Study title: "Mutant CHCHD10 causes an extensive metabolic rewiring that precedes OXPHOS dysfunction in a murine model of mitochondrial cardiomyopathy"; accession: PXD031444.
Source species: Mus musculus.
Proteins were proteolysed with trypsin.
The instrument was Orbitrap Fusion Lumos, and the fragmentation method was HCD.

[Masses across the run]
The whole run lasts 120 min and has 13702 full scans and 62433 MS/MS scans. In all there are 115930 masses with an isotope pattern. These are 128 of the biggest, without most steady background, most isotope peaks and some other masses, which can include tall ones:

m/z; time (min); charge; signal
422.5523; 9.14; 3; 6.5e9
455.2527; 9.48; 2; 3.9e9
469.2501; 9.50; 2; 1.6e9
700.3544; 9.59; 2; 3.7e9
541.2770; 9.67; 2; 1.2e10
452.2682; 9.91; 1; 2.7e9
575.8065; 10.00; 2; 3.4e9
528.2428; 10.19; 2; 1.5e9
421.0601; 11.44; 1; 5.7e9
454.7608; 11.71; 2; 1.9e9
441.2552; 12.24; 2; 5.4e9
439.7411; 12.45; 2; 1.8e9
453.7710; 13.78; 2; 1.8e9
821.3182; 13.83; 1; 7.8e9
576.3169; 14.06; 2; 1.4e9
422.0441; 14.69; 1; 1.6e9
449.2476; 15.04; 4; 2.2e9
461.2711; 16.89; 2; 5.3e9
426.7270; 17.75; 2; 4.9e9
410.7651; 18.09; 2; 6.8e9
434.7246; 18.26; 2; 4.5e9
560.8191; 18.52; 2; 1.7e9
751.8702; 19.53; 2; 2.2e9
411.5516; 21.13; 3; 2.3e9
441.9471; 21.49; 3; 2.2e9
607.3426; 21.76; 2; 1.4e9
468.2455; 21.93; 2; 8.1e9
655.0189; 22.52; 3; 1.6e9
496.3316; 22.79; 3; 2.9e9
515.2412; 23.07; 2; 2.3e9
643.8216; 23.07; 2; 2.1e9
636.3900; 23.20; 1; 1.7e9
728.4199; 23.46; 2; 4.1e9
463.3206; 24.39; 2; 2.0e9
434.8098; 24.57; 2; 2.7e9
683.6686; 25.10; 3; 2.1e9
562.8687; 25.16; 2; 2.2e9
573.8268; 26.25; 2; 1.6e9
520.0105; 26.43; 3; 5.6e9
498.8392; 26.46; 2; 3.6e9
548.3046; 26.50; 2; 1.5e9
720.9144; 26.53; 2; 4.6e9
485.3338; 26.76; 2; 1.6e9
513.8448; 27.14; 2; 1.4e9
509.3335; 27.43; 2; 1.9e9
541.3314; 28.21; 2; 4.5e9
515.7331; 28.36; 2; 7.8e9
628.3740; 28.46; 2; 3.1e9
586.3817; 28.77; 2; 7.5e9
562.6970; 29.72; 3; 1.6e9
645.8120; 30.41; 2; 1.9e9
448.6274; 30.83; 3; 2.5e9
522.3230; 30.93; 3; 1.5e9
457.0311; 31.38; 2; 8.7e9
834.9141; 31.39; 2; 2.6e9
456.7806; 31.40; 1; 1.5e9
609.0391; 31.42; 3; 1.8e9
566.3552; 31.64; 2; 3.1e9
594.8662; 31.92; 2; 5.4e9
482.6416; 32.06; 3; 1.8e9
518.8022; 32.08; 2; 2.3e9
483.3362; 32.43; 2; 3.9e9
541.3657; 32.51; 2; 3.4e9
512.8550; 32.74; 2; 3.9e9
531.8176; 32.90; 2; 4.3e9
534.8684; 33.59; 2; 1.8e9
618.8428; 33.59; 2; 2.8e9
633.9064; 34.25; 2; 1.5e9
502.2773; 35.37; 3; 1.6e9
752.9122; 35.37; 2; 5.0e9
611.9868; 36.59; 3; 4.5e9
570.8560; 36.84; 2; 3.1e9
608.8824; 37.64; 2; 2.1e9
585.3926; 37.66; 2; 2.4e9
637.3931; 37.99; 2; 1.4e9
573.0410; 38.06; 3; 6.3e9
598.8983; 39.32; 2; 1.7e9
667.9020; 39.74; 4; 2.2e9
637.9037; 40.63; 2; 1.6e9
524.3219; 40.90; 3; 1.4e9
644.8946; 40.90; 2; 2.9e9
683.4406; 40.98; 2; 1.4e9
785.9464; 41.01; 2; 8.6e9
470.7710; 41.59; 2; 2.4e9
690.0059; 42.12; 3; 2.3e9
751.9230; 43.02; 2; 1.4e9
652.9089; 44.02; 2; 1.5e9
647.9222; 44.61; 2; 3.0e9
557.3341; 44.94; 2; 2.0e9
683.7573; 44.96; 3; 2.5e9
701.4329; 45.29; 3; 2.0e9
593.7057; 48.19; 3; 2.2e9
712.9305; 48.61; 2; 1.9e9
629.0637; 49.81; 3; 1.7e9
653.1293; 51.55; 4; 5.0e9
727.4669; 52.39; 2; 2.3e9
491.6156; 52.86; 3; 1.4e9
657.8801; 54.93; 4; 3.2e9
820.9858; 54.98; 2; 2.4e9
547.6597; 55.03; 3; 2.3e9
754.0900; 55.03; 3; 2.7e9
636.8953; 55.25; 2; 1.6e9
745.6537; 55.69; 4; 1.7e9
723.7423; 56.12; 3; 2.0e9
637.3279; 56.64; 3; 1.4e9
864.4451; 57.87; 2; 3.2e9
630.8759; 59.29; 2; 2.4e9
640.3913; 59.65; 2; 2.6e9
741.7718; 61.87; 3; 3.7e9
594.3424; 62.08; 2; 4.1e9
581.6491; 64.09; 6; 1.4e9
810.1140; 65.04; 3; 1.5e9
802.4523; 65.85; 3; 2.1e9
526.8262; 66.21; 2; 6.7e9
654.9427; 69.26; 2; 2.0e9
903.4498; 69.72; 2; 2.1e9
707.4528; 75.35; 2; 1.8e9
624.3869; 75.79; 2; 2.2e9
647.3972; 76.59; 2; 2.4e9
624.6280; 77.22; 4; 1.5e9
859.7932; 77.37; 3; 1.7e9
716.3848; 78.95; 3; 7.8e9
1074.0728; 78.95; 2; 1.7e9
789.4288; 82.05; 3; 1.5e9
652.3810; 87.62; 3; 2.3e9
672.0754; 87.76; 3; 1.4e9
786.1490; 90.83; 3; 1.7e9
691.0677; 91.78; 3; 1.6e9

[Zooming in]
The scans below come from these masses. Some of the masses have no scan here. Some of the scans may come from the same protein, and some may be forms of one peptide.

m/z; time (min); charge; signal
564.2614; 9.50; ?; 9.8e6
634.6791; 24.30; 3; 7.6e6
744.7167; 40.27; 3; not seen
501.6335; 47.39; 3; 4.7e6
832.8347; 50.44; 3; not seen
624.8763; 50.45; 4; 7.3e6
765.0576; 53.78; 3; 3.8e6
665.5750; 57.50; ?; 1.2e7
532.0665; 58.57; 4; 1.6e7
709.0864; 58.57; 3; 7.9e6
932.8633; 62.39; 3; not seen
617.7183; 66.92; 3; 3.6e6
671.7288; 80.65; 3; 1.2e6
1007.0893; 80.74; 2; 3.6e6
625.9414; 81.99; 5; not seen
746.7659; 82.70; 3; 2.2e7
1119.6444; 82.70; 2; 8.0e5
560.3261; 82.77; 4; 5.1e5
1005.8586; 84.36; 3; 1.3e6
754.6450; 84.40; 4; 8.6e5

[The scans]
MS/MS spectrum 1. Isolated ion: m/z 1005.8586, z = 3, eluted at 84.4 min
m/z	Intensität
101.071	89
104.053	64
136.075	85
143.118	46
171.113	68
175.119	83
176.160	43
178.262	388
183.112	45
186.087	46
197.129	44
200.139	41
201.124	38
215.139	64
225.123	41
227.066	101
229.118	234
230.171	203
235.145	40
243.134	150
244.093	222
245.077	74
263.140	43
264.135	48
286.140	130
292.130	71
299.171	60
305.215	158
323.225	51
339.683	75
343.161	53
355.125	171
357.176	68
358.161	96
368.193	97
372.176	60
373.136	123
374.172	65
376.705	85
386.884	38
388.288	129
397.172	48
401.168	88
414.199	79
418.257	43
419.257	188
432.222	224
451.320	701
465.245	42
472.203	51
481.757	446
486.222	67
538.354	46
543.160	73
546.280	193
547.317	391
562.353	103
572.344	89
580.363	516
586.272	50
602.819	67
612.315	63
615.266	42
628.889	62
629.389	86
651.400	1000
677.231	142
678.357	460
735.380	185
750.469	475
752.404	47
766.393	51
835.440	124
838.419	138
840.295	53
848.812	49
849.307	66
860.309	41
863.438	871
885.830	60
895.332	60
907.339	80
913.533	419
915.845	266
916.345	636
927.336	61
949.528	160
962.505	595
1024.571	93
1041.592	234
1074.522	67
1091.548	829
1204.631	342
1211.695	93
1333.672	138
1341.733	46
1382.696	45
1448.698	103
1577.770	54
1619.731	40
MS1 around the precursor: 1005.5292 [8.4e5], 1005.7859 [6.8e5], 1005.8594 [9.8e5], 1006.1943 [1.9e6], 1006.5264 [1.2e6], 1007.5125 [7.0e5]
Call: (tmtpro)-NQMGQVEIEDQVEGLQYVAEK(tmtpro) (confidence 99%)
Protein: Dipeptidyl peptidase 9 (Dpp9, Q8BVG4)
Ion assignments:
  451.320 y1
  580.363 y2
  651.400 y3
  750.469 y4
  913.533 y5
  1041.592 y6
  1211.695 y8
  419.257 b1
  547.317 b2
  678.357 b3
  735.380 b4
  863.438 b5
  962.505 b6
  1091.548 b7
  1204.631 b8
  1333.672 b9
  1448.698 b10
  562.353 y2-H2O
  1024.571 y6-NH3
  1074.522 b7-NH3
  835.440 a5
  143.118 internal-GL-CO
  171.113 internal-GL
  186.087 internal-GQ
  201.124 internal-VE-CO
  215.139 internal-EI-CO
  225.123 internal-EI-H2O
  227.066 internal-ED-H2O
  229.118 internal-VE
  235.145 internal-YV-CO
  243.134 internal-EI
  244.093 internal-DQ
  245.077 internal-ED
  263.140 internal-YV
  264.135 internal-QY-CO
  286.140 internal-VEG
  292.130 internal-QY
  299.171 internal-GLQ
  343.161 internal-DQV
  355.125 internal-EDQ-H2O
  357.176 internal-QVE
  358.161 internal-IED
  372.176 internal-EIE
  373.136 internal-EDQ
  414.199 internal-GQVE
  472.203 internal-EDQV
  486.222 internal-IEDQ
  101.071 Imm-Q
  104.053 Imm-M
  136.075 Imm-Y
  305.215 intact tag

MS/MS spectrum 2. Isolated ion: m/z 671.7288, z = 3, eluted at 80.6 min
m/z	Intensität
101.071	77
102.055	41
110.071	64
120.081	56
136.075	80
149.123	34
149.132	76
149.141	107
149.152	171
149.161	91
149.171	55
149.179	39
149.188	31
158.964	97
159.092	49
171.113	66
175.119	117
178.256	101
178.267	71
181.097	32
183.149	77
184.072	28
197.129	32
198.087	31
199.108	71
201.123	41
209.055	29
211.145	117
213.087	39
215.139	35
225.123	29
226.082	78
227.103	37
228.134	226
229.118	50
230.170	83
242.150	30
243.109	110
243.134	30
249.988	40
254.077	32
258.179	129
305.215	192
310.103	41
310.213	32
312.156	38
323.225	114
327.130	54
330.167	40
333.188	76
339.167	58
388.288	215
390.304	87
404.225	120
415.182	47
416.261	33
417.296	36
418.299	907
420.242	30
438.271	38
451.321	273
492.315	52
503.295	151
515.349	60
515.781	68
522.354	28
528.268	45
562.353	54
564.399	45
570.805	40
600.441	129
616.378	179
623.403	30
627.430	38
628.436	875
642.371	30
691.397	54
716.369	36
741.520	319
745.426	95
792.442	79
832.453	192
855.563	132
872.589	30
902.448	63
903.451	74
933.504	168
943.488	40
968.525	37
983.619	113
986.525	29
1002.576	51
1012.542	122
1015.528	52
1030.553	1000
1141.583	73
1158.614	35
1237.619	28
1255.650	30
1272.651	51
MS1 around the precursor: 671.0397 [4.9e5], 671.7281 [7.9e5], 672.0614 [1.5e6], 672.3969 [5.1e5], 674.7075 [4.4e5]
Call: (tmtpro)-LPILNQPTSEIVASAR (confidence 99%)
Protein: Perilipin-2 (Plin2, P43883)
Ion assignments:
  175.119 y1
  333.188 y3
  404.225 y4
  503.295 y5
  616.378 y6
  745.426 y7
  832.453 y8
  933.504 y9
  1030.553 y10
  515.781 y10 2+
  1158.614 y11
  1272.651 y12
  418.299 b1
  515.349 b2
  628.436 b3
  741.520 b4
  855.563 b5
  983.619 b6
  1012.542 y10-H2O
  1141.583 y11-NH3
  570.805 y11-H2O 2+
  390.304 a1
  600.441 a3
  171.113 internal-VA
  181.097 internal-PT-H2O
  183.149 internal-PI-CO
  199.108 internal-PT
  211.145 internal-PI
  215.139 internal-EI-CO
  225.123 internal-EI-H2O
  228.134 internal-LN
  243.109 internal-NQ
  243.134 internal-EI
  312.156 internal-SEI-H2O
  330.167 internal-SEI
  415.182 internal-PTSE
  438.271 internal-PILN
  528.268 internal-PTSEI
  101.071 Imm-Q
  102.055 Imm-E
  305.215 intact tag

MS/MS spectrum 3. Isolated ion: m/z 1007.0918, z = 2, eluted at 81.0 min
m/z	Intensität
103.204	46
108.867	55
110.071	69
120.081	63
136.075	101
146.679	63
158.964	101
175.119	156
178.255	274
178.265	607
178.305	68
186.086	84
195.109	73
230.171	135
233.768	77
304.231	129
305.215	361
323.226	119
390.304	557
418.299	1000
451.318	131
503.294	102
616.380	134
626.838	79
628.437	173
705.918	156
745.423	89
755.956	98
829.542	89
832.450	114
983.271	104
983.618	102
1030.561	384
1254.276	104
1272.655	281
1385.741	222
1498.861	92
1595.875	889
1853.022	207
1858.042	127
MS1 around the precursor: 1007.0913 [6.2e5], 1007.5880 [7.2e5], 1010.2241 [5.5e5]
Same neutral mass as scan 2, at another charge and at about the same time. Recurring here: that scan's b6, y1, y5, y6, y7, y8, y10 and y12.
Call: (tmtpro)-LPILNQPTSEIVASAR (confidence 99%)
Protein: Perilipin-2 (Plin2, P43883)
Ion assignments:
  175.119 y1
  503.294 y5
  616.380 y6
  745.423 y7
  832.450 y8
  1030.561 y10
  1272.655 y12
  1385.741 y13
  1595.875 y15
  418.299 b1
  628.437 b3
  983.618 b6
  390.304 a1
  305.215 intact tag

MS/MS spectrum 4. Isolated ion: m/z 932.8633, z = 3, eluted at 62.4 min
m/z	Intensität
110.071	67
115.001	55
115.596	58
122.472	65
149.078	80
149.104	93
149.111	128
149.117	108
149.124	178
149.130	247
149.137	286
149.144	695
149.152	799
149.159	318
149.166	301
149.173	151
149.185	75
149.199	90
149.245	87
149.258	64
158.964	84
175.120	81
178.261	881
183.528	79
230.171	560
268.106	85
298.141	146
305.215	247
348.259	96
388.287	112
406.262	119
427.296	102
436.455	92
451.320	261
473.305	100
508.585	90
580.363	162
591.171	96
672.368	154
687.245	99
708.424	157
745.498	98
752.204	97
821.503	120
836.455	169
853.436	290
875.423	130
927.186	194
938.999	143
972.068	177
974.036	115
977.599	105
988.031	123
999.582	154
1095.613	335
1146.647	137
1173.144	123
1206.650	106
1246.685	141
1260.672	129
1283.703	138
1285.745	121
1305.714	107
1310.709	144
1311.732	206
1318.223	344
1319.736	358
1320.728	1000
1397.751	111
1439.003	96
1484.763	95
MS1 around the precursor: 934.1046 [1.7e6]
Call: no peptide assigned

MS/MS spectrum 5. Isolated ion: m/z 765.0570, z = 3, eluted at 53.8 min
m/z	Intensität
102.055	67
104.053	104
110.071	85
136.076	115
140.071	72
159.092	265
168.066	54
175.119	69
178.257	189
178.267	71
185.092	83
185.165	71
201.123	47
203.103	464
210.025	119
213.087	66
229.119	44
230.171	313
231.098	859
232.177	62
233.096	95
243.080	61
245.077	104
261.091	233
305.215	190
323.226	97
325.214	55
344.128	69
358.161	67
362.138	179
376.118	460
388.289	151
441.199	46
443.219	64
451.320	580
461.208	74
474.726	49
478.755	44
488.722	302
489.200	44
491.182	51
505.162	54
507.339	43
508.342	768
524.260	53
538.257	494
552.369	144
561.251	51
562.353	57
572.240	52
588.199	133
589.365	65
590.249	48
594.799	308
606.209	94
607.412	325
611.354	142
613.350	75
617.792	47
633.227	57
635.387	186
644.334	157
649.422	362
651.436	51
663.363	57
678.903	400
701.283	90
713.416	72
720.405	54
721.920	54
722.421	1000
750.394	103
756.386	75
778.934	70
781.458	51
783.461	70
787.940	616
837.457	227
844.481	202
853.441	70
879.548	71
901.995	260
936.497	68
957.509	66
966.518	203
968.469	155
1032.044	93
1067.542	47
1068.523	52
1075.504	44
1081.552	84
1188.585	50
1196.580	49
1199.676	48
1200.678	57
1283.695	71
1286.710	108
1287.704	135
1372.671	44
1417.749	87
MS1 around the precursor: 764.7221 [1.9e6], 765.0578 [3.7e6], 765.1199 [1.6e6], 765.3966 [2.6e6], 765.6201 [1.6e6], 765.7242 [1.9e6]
Call: TEMEDLMSSK(tmtpro)DDVGK(tmtpro) (confidence 99%)
Protein: Myosin-9 (Myh9, Q8VDD5)
Ion assignments:
  451.320 y1
  508.342 y2
  607.412 y3
  837.457 y5
  635.387 y6 2+
  678.903 y7 2+
  722.421 y8 2+
  787.940 y9 2+
  844.481 y10 2+
  901.995 y11 2+
  966.518 y12 2+
  1032.044 y13 2+
  231.098 b2
  362.138 b3
  491.182 b4
  606.209 b5
  713.416 y8-H2O 2+
  778.934 y9-H2O 2+
  957.509 y12-H2O 2+
  213.087 b2-H2O
  344.128 b3-H2O
  588.199 b5-H2O
  701.283 b6-H2O
  203.103 a2
  201.123 internal-DL-CO
  229.119 internal-DL
  233.096 internal-EM-CO
  243.080 internal-EM-H2O
  245.077 internal-ED
  261.091 internal-EM
  358.161 internal-EDL
  376.118 internal-MED
  489.200 internal-MEDL
  505.162 internal-EMED
  663.363 internal-K(tmtpro)DD
  750.394 internal-SK(tmtpro)DD
  102.055 Imm-E
  104.053 Imm-M
  305.215 intact tag

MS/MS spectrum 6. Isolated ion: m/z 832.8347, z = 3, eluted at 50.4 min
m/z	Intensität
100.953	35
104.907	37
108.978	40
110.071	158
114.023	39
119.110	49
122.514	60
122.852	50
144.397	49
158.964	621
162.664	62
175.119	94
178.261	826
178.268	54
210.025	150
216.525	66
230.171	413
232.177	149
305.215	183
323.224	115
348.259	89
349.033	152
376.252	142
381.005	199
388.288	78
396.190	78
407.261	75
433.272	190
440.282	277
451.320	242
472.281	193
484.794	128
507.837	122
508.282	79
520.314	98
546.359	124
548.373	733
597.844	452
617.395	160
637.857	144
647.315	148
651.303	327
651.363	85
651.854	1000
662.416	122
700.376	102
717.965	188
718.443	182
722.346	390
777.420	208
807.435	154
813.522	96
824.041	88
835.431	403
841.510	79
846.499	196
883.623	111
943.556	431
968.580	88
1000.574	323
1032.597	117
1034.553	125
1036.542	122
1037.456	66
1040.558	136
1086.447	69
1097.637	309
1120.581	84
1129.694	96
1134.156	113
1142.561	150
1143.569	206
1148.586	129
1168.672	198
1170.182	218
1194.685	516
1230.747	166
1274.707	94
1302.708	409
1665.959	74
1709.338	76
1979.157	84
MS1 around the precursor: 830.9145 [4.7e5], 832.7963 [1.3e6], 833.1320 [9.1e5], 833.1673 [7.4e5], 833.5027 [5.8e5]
Call: (tmtpro)-QIATLHAQVTDMK(tmtpro)K(tmtpro) (confidence 99%)
Protein: Myosin-9 (Myh9, Q8VDD5)
Ion assignments:
  451.320 y1
  883.623 y2
  507.837 y3 2+
  1129.694 y4
  1230.747 y5
  1665.959 y9
  1032.597 y13 2+
  433.272 b1
  546.359 b2
  617.395 b3
  718.443 b4
  968.580 b6
  484.794 b6 2+
  520.314 b7 2+
  807.435 b12 2+
  813.522 b5-H2O
  110.071 Imm-H
  305.215 intact tag

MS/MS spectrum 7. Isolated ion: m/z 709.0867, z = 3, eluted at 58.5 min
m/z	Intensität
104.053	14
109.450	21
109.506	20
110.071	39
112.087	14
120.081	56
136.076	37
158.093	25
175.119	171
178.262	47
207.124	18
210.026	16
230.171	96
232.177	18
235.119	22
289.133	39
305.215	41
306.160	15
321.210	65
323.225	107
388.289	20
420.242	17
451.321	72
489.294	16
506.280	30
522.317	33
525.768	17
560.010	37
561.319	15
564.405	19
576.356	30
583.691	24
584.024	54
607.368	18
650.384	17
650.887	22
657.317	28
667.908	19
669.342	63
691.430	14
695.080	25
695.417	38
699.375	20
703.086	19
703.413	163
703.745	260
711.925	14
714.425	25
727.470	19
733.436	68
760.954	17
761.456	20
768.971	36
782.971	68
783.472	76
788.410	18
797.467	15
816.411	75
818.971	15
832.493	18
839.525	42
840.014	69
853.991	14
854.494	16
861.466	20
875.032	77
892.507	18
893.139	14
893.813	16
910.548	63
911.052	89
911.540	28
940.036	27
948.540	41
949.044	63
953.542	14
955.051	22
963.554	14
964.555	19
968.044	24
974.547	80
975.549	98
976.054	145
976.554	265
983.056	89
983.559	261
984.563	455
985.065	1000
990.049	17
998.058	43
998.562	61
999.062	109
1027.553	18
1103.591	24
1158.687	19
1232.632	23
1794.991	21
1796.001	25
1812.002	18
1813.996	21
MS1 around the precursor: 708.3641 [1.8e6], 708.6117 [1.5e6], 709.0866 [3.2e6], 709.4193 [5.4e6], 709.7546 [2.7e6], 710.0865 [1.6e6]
Call: (tmtpro)-K(tmtpro)REELSNVLAAMR (confidence 99%)
Protein: Large ribosomal subunit protein eL36 (Rpl36, P47964)
Ion assignments:
  175.119 y1
  306.160 y2
  561.319 y5
  861.466 y8
  974.547 y9
  1103.591 y10
  1232.632 y11
  576.356 b4 2+
  733.436 b7 2+
  782.971 b8 2+
  875.032 b10 2+
  910.548 b11 2+
  158.093 y1-NH3
  289.133 y2-NH3
  703.086 precursor-H2O 3+
  703.413 precursor-NH3 3+
  104.053 Imm-M
  112.087 Imm-R-NH3
  305.215 intact tag
  703.745 precursor-NH3 3+ isotope
  783.472 b8 2+ isotope
  911.052 b11 2+ isotope
  975.549 y9 isotope

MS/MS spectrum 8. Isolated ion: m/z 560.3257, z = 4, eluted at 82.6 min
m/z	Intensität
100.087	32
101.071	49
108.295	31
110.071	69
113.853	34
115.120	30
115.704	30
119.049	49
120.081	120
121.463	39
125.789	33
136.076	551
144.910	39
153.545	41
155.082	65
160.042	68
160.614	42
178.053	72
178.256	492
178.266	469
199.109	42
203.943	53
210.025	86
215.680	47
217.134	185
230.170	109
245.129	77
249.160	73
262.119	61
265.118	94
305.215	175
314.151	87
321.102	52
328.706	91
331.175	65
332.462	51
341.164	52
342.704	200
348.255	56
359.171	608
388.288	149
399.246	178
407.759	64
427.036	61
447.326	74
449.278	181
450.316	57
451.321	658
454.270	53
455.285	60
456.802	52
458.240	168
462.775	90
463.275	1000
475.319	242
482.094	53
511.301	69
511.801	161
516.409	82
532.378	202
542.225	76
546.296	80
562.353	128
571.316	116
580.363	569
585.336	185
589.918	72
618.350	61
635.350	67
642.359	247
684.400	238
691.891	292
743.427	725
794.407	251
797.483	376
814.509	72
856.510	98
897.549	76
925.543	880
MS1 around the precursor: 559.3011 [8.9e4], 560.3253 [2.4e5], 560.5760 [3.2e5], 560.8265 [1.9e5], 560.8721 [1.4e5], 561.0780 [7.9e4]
Call: (tmtpro)-HELLQPFNVLYEK(tmtpro) (confidence 99%)
Protein: Proliferation-associated protein 2G4 (Pa2g4, P50580)
Ion assignments:
  451.321 y1
  580.363 y2
  743.427 y3
  856.510 y4
  571.316 b2
  684.400 b3
  342.704 b3 2+
  797.483 b4
  399.246 b4 2+
  925.543 b5
  463.275 b5 2+
  511.801 b6 2+
  585.336 b7 2+
  642.359 b8 2+
  691.891 b9 2+
  562.353 y2-H2O
  454.270 b5-H2O 2+
  897.549 a5
  217.134 internal-PF-CO
  245.129 internal-PF
  262.119 internal-FN
  359.171 internal-PFN
  458.240 internal-PFNV
  101.071 Imm-Q
  110.071 Imm-H
  120.081 Imm-F
  136.076 Imm-Y
  305.215 intact tag

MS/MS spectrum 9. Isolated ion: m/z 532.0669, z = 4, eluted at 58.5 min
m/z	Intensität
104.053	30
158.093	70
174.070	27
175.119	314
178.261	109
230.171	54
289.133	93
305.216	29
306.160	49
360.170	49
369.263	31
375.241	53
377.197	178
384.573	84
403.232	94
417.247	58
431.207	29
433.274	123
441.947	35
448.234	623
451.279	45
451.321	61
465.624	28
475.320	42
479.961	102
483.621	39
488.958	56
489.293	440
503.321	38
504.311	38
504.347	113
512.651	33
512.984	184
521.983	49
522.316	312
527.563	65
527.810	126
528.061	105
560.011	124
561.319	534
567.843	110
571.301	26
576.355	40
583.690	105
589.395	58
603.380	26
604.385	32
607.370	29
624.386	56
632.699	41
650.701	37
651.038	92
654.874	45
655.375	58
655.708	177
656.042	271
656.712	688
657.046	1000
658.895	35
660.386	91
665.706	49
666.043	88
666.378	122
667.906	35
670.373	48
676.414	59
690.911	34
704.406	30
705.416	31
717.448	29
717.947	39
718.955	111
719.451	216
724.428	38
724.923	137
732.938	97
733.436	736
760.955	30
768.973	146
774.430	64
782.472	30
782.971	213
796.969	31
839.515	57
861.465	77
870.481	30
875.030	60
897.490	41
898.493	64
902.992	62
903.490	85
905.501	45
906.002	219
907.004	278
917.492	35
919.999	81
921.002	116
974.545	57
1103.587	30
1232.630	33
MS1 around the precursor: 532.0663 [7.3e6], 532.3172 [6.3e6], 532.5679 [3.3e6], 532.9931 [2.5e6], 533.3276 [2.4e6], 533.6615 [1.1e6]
Same neutral mass as scan 7, in a different charge state and at about the same time. The peaks in common include that scan's b10 2+, y1, y2, y5, y8, y9, y10 and y11.
Call: (tmtpro)-K(tmtpro)REELSNVLAAMR (confidence 99%)
Protein: Large ribosomal subunit protein eL36 (Rpl36, P47964)
Ion assignments:
  175.119 y1
  306.160 y2
  377.197 y3
  448.234 y4
  561.319 y5
  660.386 y6
  774.430 y7
  861.465 y8
  974.545 y9
  1103.587 y10
  1232.630 y11
  369.263 b1 2+
  576.355 b4 2+
  384.573 b4 3+
  676.414 b6 2+
  451.279 b6 3+
  733.436 b7 2+
  489.293 b7 3+
  782.971 b8 2+
  522.316 b8 3+
  839.515 b9 2+
  560.011 b9 3+
  875.030 b10 2+
  583.690 b10 3+
  607.370 b11 3+
  158.093 y1-NH3
  289.133 y2-NH3
  360.170 y3-NH3
  431.207 y4-NH3
  503.321 b3-NH3 2+
  567.843 b4-NH3 2+
  624.386 b5-NH3 2+
  667.906 b6-NH3 2+
  724.428 b7-H2O 2+
  724.923 b7-NH3 2+
  527.563 precursor-H2O 4+
  527.810 precursor-NH3 4+
  104.053 Imm-M
  305.216 intact tag
  528.061 precursor-NH3 4+ isotope

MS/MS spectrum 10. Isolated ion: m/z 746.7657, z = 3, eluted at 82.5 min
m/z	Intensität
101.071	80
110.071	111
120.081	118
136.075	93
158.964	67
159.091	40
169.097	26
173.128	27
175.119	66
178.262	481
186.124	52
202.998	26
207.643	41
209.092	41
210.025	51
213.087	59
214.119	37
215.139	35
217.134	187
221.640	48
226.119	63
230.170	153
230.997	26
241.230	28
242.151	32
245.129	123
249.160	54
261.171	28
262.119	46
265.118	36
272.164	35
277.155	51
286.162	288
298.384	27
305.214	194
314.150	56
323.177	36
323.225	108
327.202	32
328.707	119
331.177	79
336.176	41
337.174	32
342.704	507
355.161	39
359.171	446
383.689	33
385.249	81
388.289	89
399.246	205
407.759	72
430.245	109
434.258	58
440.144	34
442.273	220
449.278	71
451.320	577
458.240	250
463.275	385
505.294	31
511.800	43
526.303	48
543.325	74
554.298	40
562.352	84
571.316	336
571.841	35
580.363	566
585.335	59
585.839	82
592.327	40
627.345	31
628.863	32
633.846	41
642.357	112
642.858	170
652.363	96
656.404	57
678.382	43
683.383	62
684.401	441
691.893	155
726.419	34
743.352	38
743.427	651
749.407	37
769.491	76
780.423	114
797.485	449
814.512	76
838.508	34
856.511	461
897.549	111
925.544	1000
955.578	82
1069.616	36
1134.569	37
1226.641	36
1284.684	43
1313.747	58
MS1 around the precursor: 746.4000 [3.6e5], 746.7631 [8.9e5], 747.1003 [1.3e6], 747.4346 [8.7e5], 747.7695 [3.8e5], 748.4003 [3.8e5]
The same neutral mass as scan 8, at another charge and at about the same time. Recurring here: that scan's b6 2+, b7 2+, b8 2+, b9 2+, y1, y2, y3 and y4.
Call: (tmtpro)-HELLQPFNVLYEK(tmtpro) (confidence 99%)
Protein: Proliferation-associated protein 2G4 (Pa2g4, P50580)
Ion assignments:
  451.320 y1
  580.363 y2
  743.427 y3
  856.511 y4
  955.578 y5
  1069.616 y6
  1313.747 y8
  442.273 b1
  221.640 b1 2+
  571.316 b2
  286.162 b2 2+
  684.401 b3
  342.704 b3 2+
  797.485 b4
  399.246 b4 2+
  925.544 b5
  463.275 b5 2+
  511.800 b6 2+
  585.335 b7 2+
  642.357 b8 2+
  691.893 b9 2+
  562.352 y2-H2O
  838.508 y4-H2O
  277.155 b2-H2O 2+
  633.846 b8-NH3 2+
  683.383 b9-NH3 2+
  543.325 a2
  656.404 a3
  769.491 a4
  897.549 a5
  186.124 internal-NV-CO
  214.119 internal-NV
  217.134 internal-PF-CO
  226.119 internal-QP
  242.151 internal-LQ
  245.129 internal-PF
  262.119 internal-FN
  327.202 internal-NVL
  359.171 internal-PFN
  458.240 internal-PFNV
  101.071 Imm-Q
  110.071 Imm-H
  120.081 Imm-F
  136.075 Imm-Y
  305.214 intact tag
  585.839 b7 2+ isotope
  642.858 b8 2+ isotope

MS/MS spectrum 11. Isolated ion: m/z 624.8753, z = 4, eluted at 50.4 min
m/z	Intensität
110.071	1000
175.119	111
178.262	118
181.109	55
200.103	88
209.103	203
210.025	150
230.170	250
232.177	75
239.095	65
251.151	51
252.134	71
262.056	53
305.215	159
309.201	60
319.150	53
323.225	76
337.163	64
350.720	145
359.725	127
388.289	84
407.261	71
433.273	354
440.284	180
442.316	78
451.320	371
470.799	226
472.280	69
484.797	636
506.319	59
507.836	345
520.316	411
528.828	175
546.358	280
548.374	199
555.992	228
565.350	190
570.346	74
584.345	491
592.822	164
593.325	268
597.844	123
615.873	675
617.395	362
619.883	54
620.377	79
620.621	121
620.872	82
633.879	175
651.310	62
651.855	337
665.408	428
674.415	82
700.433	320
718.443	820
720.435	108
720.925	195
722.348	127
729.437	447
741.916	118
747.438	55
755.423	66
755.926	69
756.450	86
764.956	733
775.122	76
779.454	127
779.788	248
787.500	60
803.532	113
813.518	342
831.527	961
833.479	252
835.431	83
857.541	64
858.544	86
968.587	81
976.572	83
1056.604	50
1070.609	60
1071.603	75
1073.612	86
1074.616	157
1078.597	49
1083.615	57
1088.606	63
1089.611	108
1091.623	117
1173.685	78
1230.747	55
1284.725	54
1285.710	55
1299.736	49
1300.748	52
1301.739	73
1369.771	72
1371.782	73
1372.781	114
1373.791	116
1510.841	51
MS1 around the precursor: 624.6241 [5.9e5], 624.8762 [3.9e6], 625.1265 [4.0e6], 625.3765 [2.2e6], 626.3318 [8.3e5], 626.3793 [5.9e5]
Same neutral mass as scan 6, at another charge and at about the same time. Recurring here: that scan's b3, b4, b6, b6 2+, b7 2+, y1, y3 2+ and y5.
Call: (tmtpro)-QIATLHAQVTDMK(tmtpro)K(tmtpro) (confidence 99%)
Protein: Myosin-9 (Myh9, Q8VDD5)
Ion assignments:
  451.320 y1
  442.316 y2 2+
  507.836 y3 2+
  565.350 y4 2+
  1230.747 y5
  615.873 y5 2+
  665.408 y6 2+
  729.437 y7 2+
  764.956 y8 2+
  833.479 y9 2+
  555.992 y9 3+
  433.273 b1
  546.358 b2
  617.395 b3
  718.443 b4
  831.527 b5
  968.587 b6
  484.797 b6 2+
  520.316 b7 2+
  584.345 b8 2+
  633.879 b9 2+
  741.916 b11 2+
  720.435 y7-H2O 2+
  720.925 y7-NH3 2+
  756.450 y8-NH3 2+
  700.433 b4-H2O
  813.518 b5-H2O
  803.532 a5
  620.377 precursor-H2O 4+
  620.621 precursor-NH3 4+
  181.109 internal-HA-CO
  200.103 internal-AQ
  209.103 internal-HA
  251.151 internal-LH
  337.163 internal-HAQ
  110.071 Imm-H
  305.215 intact tag
  620.872 precursor-NH3 4+ isotope

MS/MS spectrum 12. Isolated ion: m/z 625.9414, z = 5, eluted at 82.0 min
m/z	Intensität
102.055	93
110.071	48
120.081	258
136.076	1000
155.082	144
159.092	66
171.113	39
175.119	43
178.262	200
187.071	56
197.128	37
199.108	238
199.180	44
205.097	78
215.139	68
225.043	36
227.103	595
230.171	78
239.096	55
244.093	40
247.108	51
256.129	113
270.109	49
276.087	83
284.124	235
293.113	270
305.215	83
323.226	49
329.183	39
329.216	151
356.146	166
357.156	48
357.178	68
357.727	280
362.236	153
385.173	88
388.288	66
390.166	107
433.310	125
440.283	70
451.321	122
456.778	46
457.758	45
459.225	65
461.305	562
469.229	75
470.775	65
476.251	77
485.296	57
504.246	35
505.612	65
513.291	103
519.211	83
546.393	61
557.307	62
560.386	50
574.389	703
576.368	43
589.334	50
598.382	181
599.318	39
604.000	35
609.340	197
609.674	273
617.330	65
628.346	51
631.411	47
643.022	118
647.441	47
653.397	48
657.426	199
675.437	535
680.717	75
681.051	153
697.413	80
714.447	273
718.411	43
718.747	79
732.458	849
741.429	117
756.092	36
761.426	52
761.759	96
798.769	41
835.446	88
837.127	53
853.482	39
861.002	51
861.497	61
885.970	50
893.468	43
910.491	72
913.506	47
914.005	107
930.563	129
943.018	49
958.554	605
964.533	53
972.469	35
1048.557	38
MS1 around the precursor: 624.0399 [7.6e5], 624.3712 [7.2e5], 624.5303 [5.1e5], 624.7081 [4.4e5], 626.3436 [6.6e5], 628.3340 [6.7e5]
Call: no peptide assigned

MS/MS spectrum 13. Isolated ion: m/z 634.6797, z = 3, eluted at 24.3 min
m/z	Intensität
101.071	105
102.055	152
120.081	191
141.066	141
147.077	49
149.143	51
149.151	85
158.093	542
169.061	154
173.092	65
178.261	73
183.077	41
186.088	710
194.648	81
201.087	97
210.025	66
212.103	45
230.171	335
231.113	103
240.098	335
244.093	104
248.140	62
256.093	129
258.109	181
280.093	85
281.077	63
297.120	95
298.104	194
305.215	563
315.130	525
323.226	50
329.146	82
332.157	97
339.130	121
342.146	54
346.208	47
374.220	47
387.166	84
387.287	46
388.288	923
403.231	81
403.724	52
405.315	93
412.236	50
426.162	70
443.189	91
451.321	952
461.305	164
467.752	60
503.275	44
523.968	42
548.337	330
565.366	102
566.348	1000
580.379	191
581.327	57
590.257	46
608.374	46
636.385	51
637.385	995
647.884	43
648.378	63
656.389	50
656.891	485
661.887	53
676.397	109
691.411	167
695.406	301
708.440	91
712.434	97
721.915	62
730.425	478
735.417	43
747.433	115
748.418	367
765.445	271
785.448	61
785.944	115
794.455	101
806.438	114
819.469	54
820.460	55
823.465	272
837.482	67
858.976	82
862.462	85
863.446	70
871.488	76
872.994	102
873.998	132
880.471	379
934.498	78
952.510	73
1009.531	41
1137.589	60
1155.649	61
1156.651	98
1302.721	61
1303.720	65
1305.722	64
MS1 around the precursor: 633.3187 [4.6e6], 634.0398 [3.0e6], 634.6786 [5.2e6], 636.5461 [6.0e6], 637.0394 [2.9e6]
Call: NAEQFK(tmtpro)DQADK(tmtpro) (confidence 99%)
Protein: Myosin-9 (Myh9, Q8VDD5)
Ion assignments:
  451.321 y1
  566.348 y2
  637.385 y3
  765.445 y4
  880.471 y5
  656.891 y6 2+
  730.425 y7 2+
  794.455 y8 2+
  858.976 y9 2+
  186.088 b2
  315.130 b3
  443.189 b4
  590.257 b5
  1137.589 b7
  548.337 y2-H2O
  747.433 y4-H2O
  748.418 y4-NH3
  374.220 y4-H2O 2+
  862.462 y5-H2O
  863.446 y5-NH3
  647.884 y6-H2O 2+
  648.378 y6-NH3 2+
  721.915 y7-NH3 2+
  785.448 y8-H2O 2+
  785.944 y8-NH3 2+
  169.061 b2-NH3
  297.120 b3-H2O
  298.104 b3-NH3
  426.162 b4-NH3
  503.275 b6-NH3 2+
  158.093 a2
  173.092 internal-AE-CO
  183.077 internal-AE-H2O
  201.087 internal-AE
  240.098 internal-EQ-H2O
  244.093 internal-DQ
  258.109 internal-EQ
  329.146 internal-AEQ
  580.379 internal-FK(tmtpro)
  676.397 internal-K(tmtpro)DQ
  695.406 internal-FK(tmtpro)D
  708.440 internal-QFK(tmtpro)
  823.465 internal-QFK(tmtpro)D
  837.482 internal-EQFK(tmtpro)
  101.071 Imm-Q
  102.055 Imm-E
  120.081 Imm-F
  305.215 intact tag

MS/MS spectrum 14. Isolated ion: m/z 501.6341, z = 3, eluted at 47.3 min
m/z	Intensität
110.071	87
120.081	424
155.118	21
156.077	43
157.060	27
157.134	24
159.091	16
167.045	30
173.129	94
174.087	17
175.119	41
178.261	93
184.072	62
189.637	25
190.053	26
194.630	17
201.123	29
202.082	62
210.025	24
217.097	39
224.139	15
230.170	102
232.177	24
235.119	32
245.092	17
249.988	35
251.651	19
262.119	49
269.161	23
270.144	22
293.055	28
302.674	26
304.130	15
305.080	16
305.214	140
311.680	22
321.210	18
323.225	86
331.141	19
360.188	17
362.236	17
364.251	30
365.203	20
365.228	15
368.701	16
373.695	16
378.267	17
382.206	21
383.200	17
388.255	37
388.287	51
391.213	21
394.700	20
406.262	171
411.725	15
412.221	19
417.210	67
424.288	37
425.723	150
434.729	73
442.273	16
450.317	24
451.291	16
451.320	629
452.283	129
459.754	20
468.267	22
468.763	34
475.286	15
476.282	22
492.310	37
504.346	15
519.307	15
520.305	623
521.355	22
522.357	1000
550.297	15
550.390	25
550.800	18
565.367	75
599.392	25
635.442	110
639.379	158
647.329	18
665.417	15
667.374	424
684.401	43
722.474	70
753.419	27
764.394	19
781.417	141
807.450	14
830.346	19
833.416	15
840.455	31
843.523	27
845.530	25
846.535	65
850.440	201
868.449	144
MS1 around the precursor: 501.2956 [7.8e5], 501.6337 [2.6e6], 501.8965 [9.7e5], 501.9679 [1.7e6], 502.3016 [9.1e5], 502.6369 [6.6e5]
Call: (tmtpro)-TNFNSLAK(tmtpro) (confidence 99%)
Protein: sn-1-specific diacylglycerol lipase ABHD11 (Abhd11, Q8K4F5)
Ion assignments:
  451.320 y1
  522.357 y2
  635.442 y3
  722.474 y4
  406.262 b1
  520.305 b2
  667.374 b3
  781.417 b4
  868.449 b5
  504.346 y2-H2O
  764.394 b4-NH3
  850.440 b5-H2O
  378.267 a1
  492.310 a2
  639.379 a3
  753.419 a4
  840.455 a5
  173.129 internal-SL-CO
  174.087 internal-NS-CO
  184.072 internal-NS-H2O
  201.123 internal-SL
  202.082 internal-NS
  262.119 internal-NF
  120.081 Imm-F
  305.214 intact tag

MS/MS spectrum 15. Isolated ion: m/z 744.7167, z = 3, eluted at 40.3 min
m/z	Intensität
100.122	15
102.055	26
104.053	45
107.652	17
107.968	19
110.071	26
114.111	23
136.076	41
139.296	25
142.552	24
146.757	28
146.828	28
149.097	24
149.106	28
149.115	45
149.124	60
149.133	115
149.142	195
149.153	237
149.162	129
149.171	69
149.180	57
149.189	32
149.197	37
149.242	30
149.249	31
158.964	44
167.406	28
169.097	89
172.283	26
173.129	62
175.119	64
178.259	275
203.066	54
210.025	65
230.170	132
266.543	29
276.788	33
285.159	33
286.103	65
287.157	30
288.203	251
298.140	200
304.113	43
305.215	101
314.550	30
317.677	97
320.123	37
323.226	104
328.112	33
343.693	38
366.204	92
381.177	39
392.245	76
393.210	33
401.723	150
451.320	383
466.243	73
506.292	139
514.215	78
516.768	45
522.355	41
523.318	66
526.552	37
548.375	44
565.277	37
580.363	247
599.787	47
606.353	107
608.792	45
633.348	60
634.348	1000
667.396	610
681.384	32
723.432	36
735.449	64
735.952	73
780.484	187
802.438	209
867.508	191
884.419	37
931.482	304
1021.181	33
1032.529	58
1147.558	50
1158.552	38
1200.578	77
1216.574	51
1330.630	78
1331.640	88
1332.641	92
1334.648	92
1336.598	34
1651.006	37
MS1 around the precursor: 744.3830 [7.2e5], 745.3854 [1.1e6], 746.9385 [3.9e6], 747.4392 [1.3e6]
Call: (tmtpro)-SNQPAETDSMSLSEK(tmtpro) (confidence 99%)
Protein: Zinc finger C3HC-type protein 1 (Zc3hc1, Q80YV2)
Ion assignments:
  451.320 y1
  580.363 y2
  667.396 y3
  780.484 y4
  867.508 y5
  392.245 b1
  506.292 b2
  634.348 b3
  802.438 b5
  931.482 b6
  1032.529 b7
  1147.558 b8
  1216.574 b9-H2O
  606.353 a3
  169.097 internal-PA
  203.066 internal-DS
  286.103 internal-TDS-H2O
  298.140 internal-PAE
  304.113 internal-TDS
  514.215 internal-PAETD
  102.055 Imm-E
  104.053 Imm-M
  305.215 intact tag

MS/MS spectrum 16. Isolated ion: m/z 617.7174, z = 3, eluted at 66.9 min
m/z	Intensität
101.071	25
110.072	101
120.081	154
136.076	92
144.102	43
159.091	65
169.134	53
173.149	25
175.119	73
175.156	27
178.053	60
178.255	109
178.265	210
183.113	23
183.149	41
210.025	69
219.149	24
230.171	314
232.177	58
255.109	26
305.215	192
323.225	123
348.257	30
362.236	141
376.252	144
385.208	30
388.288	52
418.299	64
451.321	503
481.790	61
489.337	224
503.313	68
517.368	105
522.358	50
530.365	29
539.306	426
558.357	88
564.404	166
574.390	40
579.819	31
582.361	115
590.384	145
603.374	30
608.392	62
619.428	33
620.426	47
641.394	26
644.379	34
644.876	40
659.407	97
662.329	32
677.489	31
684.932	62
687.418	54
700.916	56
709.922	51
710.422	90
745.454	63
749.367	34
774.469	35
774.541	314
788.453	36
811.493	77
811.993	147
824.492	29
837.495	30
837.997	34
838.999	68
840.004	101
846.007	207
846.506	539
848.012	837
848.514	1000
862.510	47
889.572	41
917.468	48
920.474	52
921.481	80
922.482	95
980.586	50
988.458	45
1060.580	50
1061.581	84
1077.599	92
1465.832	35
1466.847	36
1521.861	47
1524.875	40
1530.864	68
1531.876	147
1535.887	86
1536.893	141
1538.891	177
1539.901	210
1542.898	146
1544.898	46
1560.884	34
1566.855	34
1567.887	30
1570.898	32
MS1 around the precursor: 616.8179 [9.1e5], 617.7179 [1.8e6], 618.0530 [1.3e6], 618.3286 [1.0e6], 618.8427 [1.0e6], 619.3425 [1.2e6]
Call: (tmtpro)-GPVTFRDPLLK(tmtpro) (confidence 99%)
Protein: SH3 and multiple ankyrin repeat domains protein 3 (Shank3, Q4ACU6)
Ion assignments:
  451.321 y1
  564.404 y2
  677.489 y3
  774.541 y4
  889.572 y5
  745.454 y10 2+
  362.236 b1
  558.357 b3
  659.407 b4
  481.790 b6 2+
  1077.599 b7
  539.306 b7 2+
  644.379 b9 2+
  700.916 b10 2+
  641.394 b4-H2O
  1060.580 b7-NH3
  530.365 a3
  120.081 Imm-F
  305.215 intact tag
  644.876 b9 2+ isotope

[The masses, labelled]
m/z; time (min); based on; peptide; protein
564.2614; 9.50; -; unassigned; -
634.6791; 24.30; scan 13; NAEQFK(tmtpro)DQADK(tmtpro); Myh9
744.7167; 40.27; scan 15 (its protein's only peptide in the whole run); (tmtpro)-SNQPAETDSMSLSEK(tmtpro); Zc3hc1 (rests on one peptide)
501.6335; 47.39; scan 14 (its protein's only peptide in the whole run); (tmtpro)-TNFNSLAK(tmtpro); Abhd11 (rests on one peptide)
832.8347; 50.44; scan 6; (tmtpro)-QIATLHAQVTDMK(tmtpro)K(tmtpro); Myh9
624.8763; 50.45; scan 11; (tmtpro)-QIATLHAQVTDMK(tmtpro)K(tmtpro); Myh9
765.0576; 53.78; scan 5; TEMEDLMSSK(tmtpro)DDVGK(tmtpro); Myh9
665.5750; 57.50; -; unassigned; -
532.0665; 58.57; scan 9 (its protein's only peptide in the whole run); (tmtpro)-K(tmtpro)REELSNVLAAMR; Rpl36 (rests on one peptide)
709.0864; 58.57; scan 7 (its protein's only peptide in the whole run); (tmtpro)-K(tmtpro)REELSNVLAAMR; Rpl36 (rests on one peptide)
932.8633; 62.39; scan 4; unassigned; -
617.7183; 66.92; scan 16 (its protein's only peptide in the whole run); (tmtpro)-GPVTFRDPLLK(tmtpro); Shank3 (rests on one peptide)
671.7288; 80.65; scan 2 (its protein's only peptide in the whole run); (tmtpro)-LPILNQPTSEIVASAR; Plin2 (rests on one peptide)
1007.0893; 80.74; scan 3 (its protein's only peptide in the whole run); (tmtpro)-LPILNQPTSEIVASAR; Plin2 (rests on one peptide)
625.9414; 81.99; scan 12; unassigned; -
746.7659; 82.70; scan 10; (tmtpro)-HELLQPFNVLYEK(tmtpro); Pa2g4
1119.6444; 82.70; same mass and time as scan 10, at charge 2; (tmtpro)-HELLQPFNVLYEK(tmtpro); Pa2g4
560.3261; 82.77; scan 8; (tmtpro)-HELLQPFNVLYEK(tmtpro); Pa2g4
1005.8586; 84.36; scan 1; (tmtpro)-NQMGQVEIEDQVEGLQYVAEK(tmtpro); Dpp9
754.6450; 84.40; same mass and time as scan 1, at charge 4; (tmtpro)-NQMGQVEIEDQVEGLQYVAEK(tmtpro); Dpp9

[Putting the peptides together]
- Scans 5, 6, 11 and 13: 3 peptides of Myosin-9 (Myh9, Q8VDD5). These scans cover residues 1358-1371, 1504-1518 and 1857-1867 of its 1960 residues.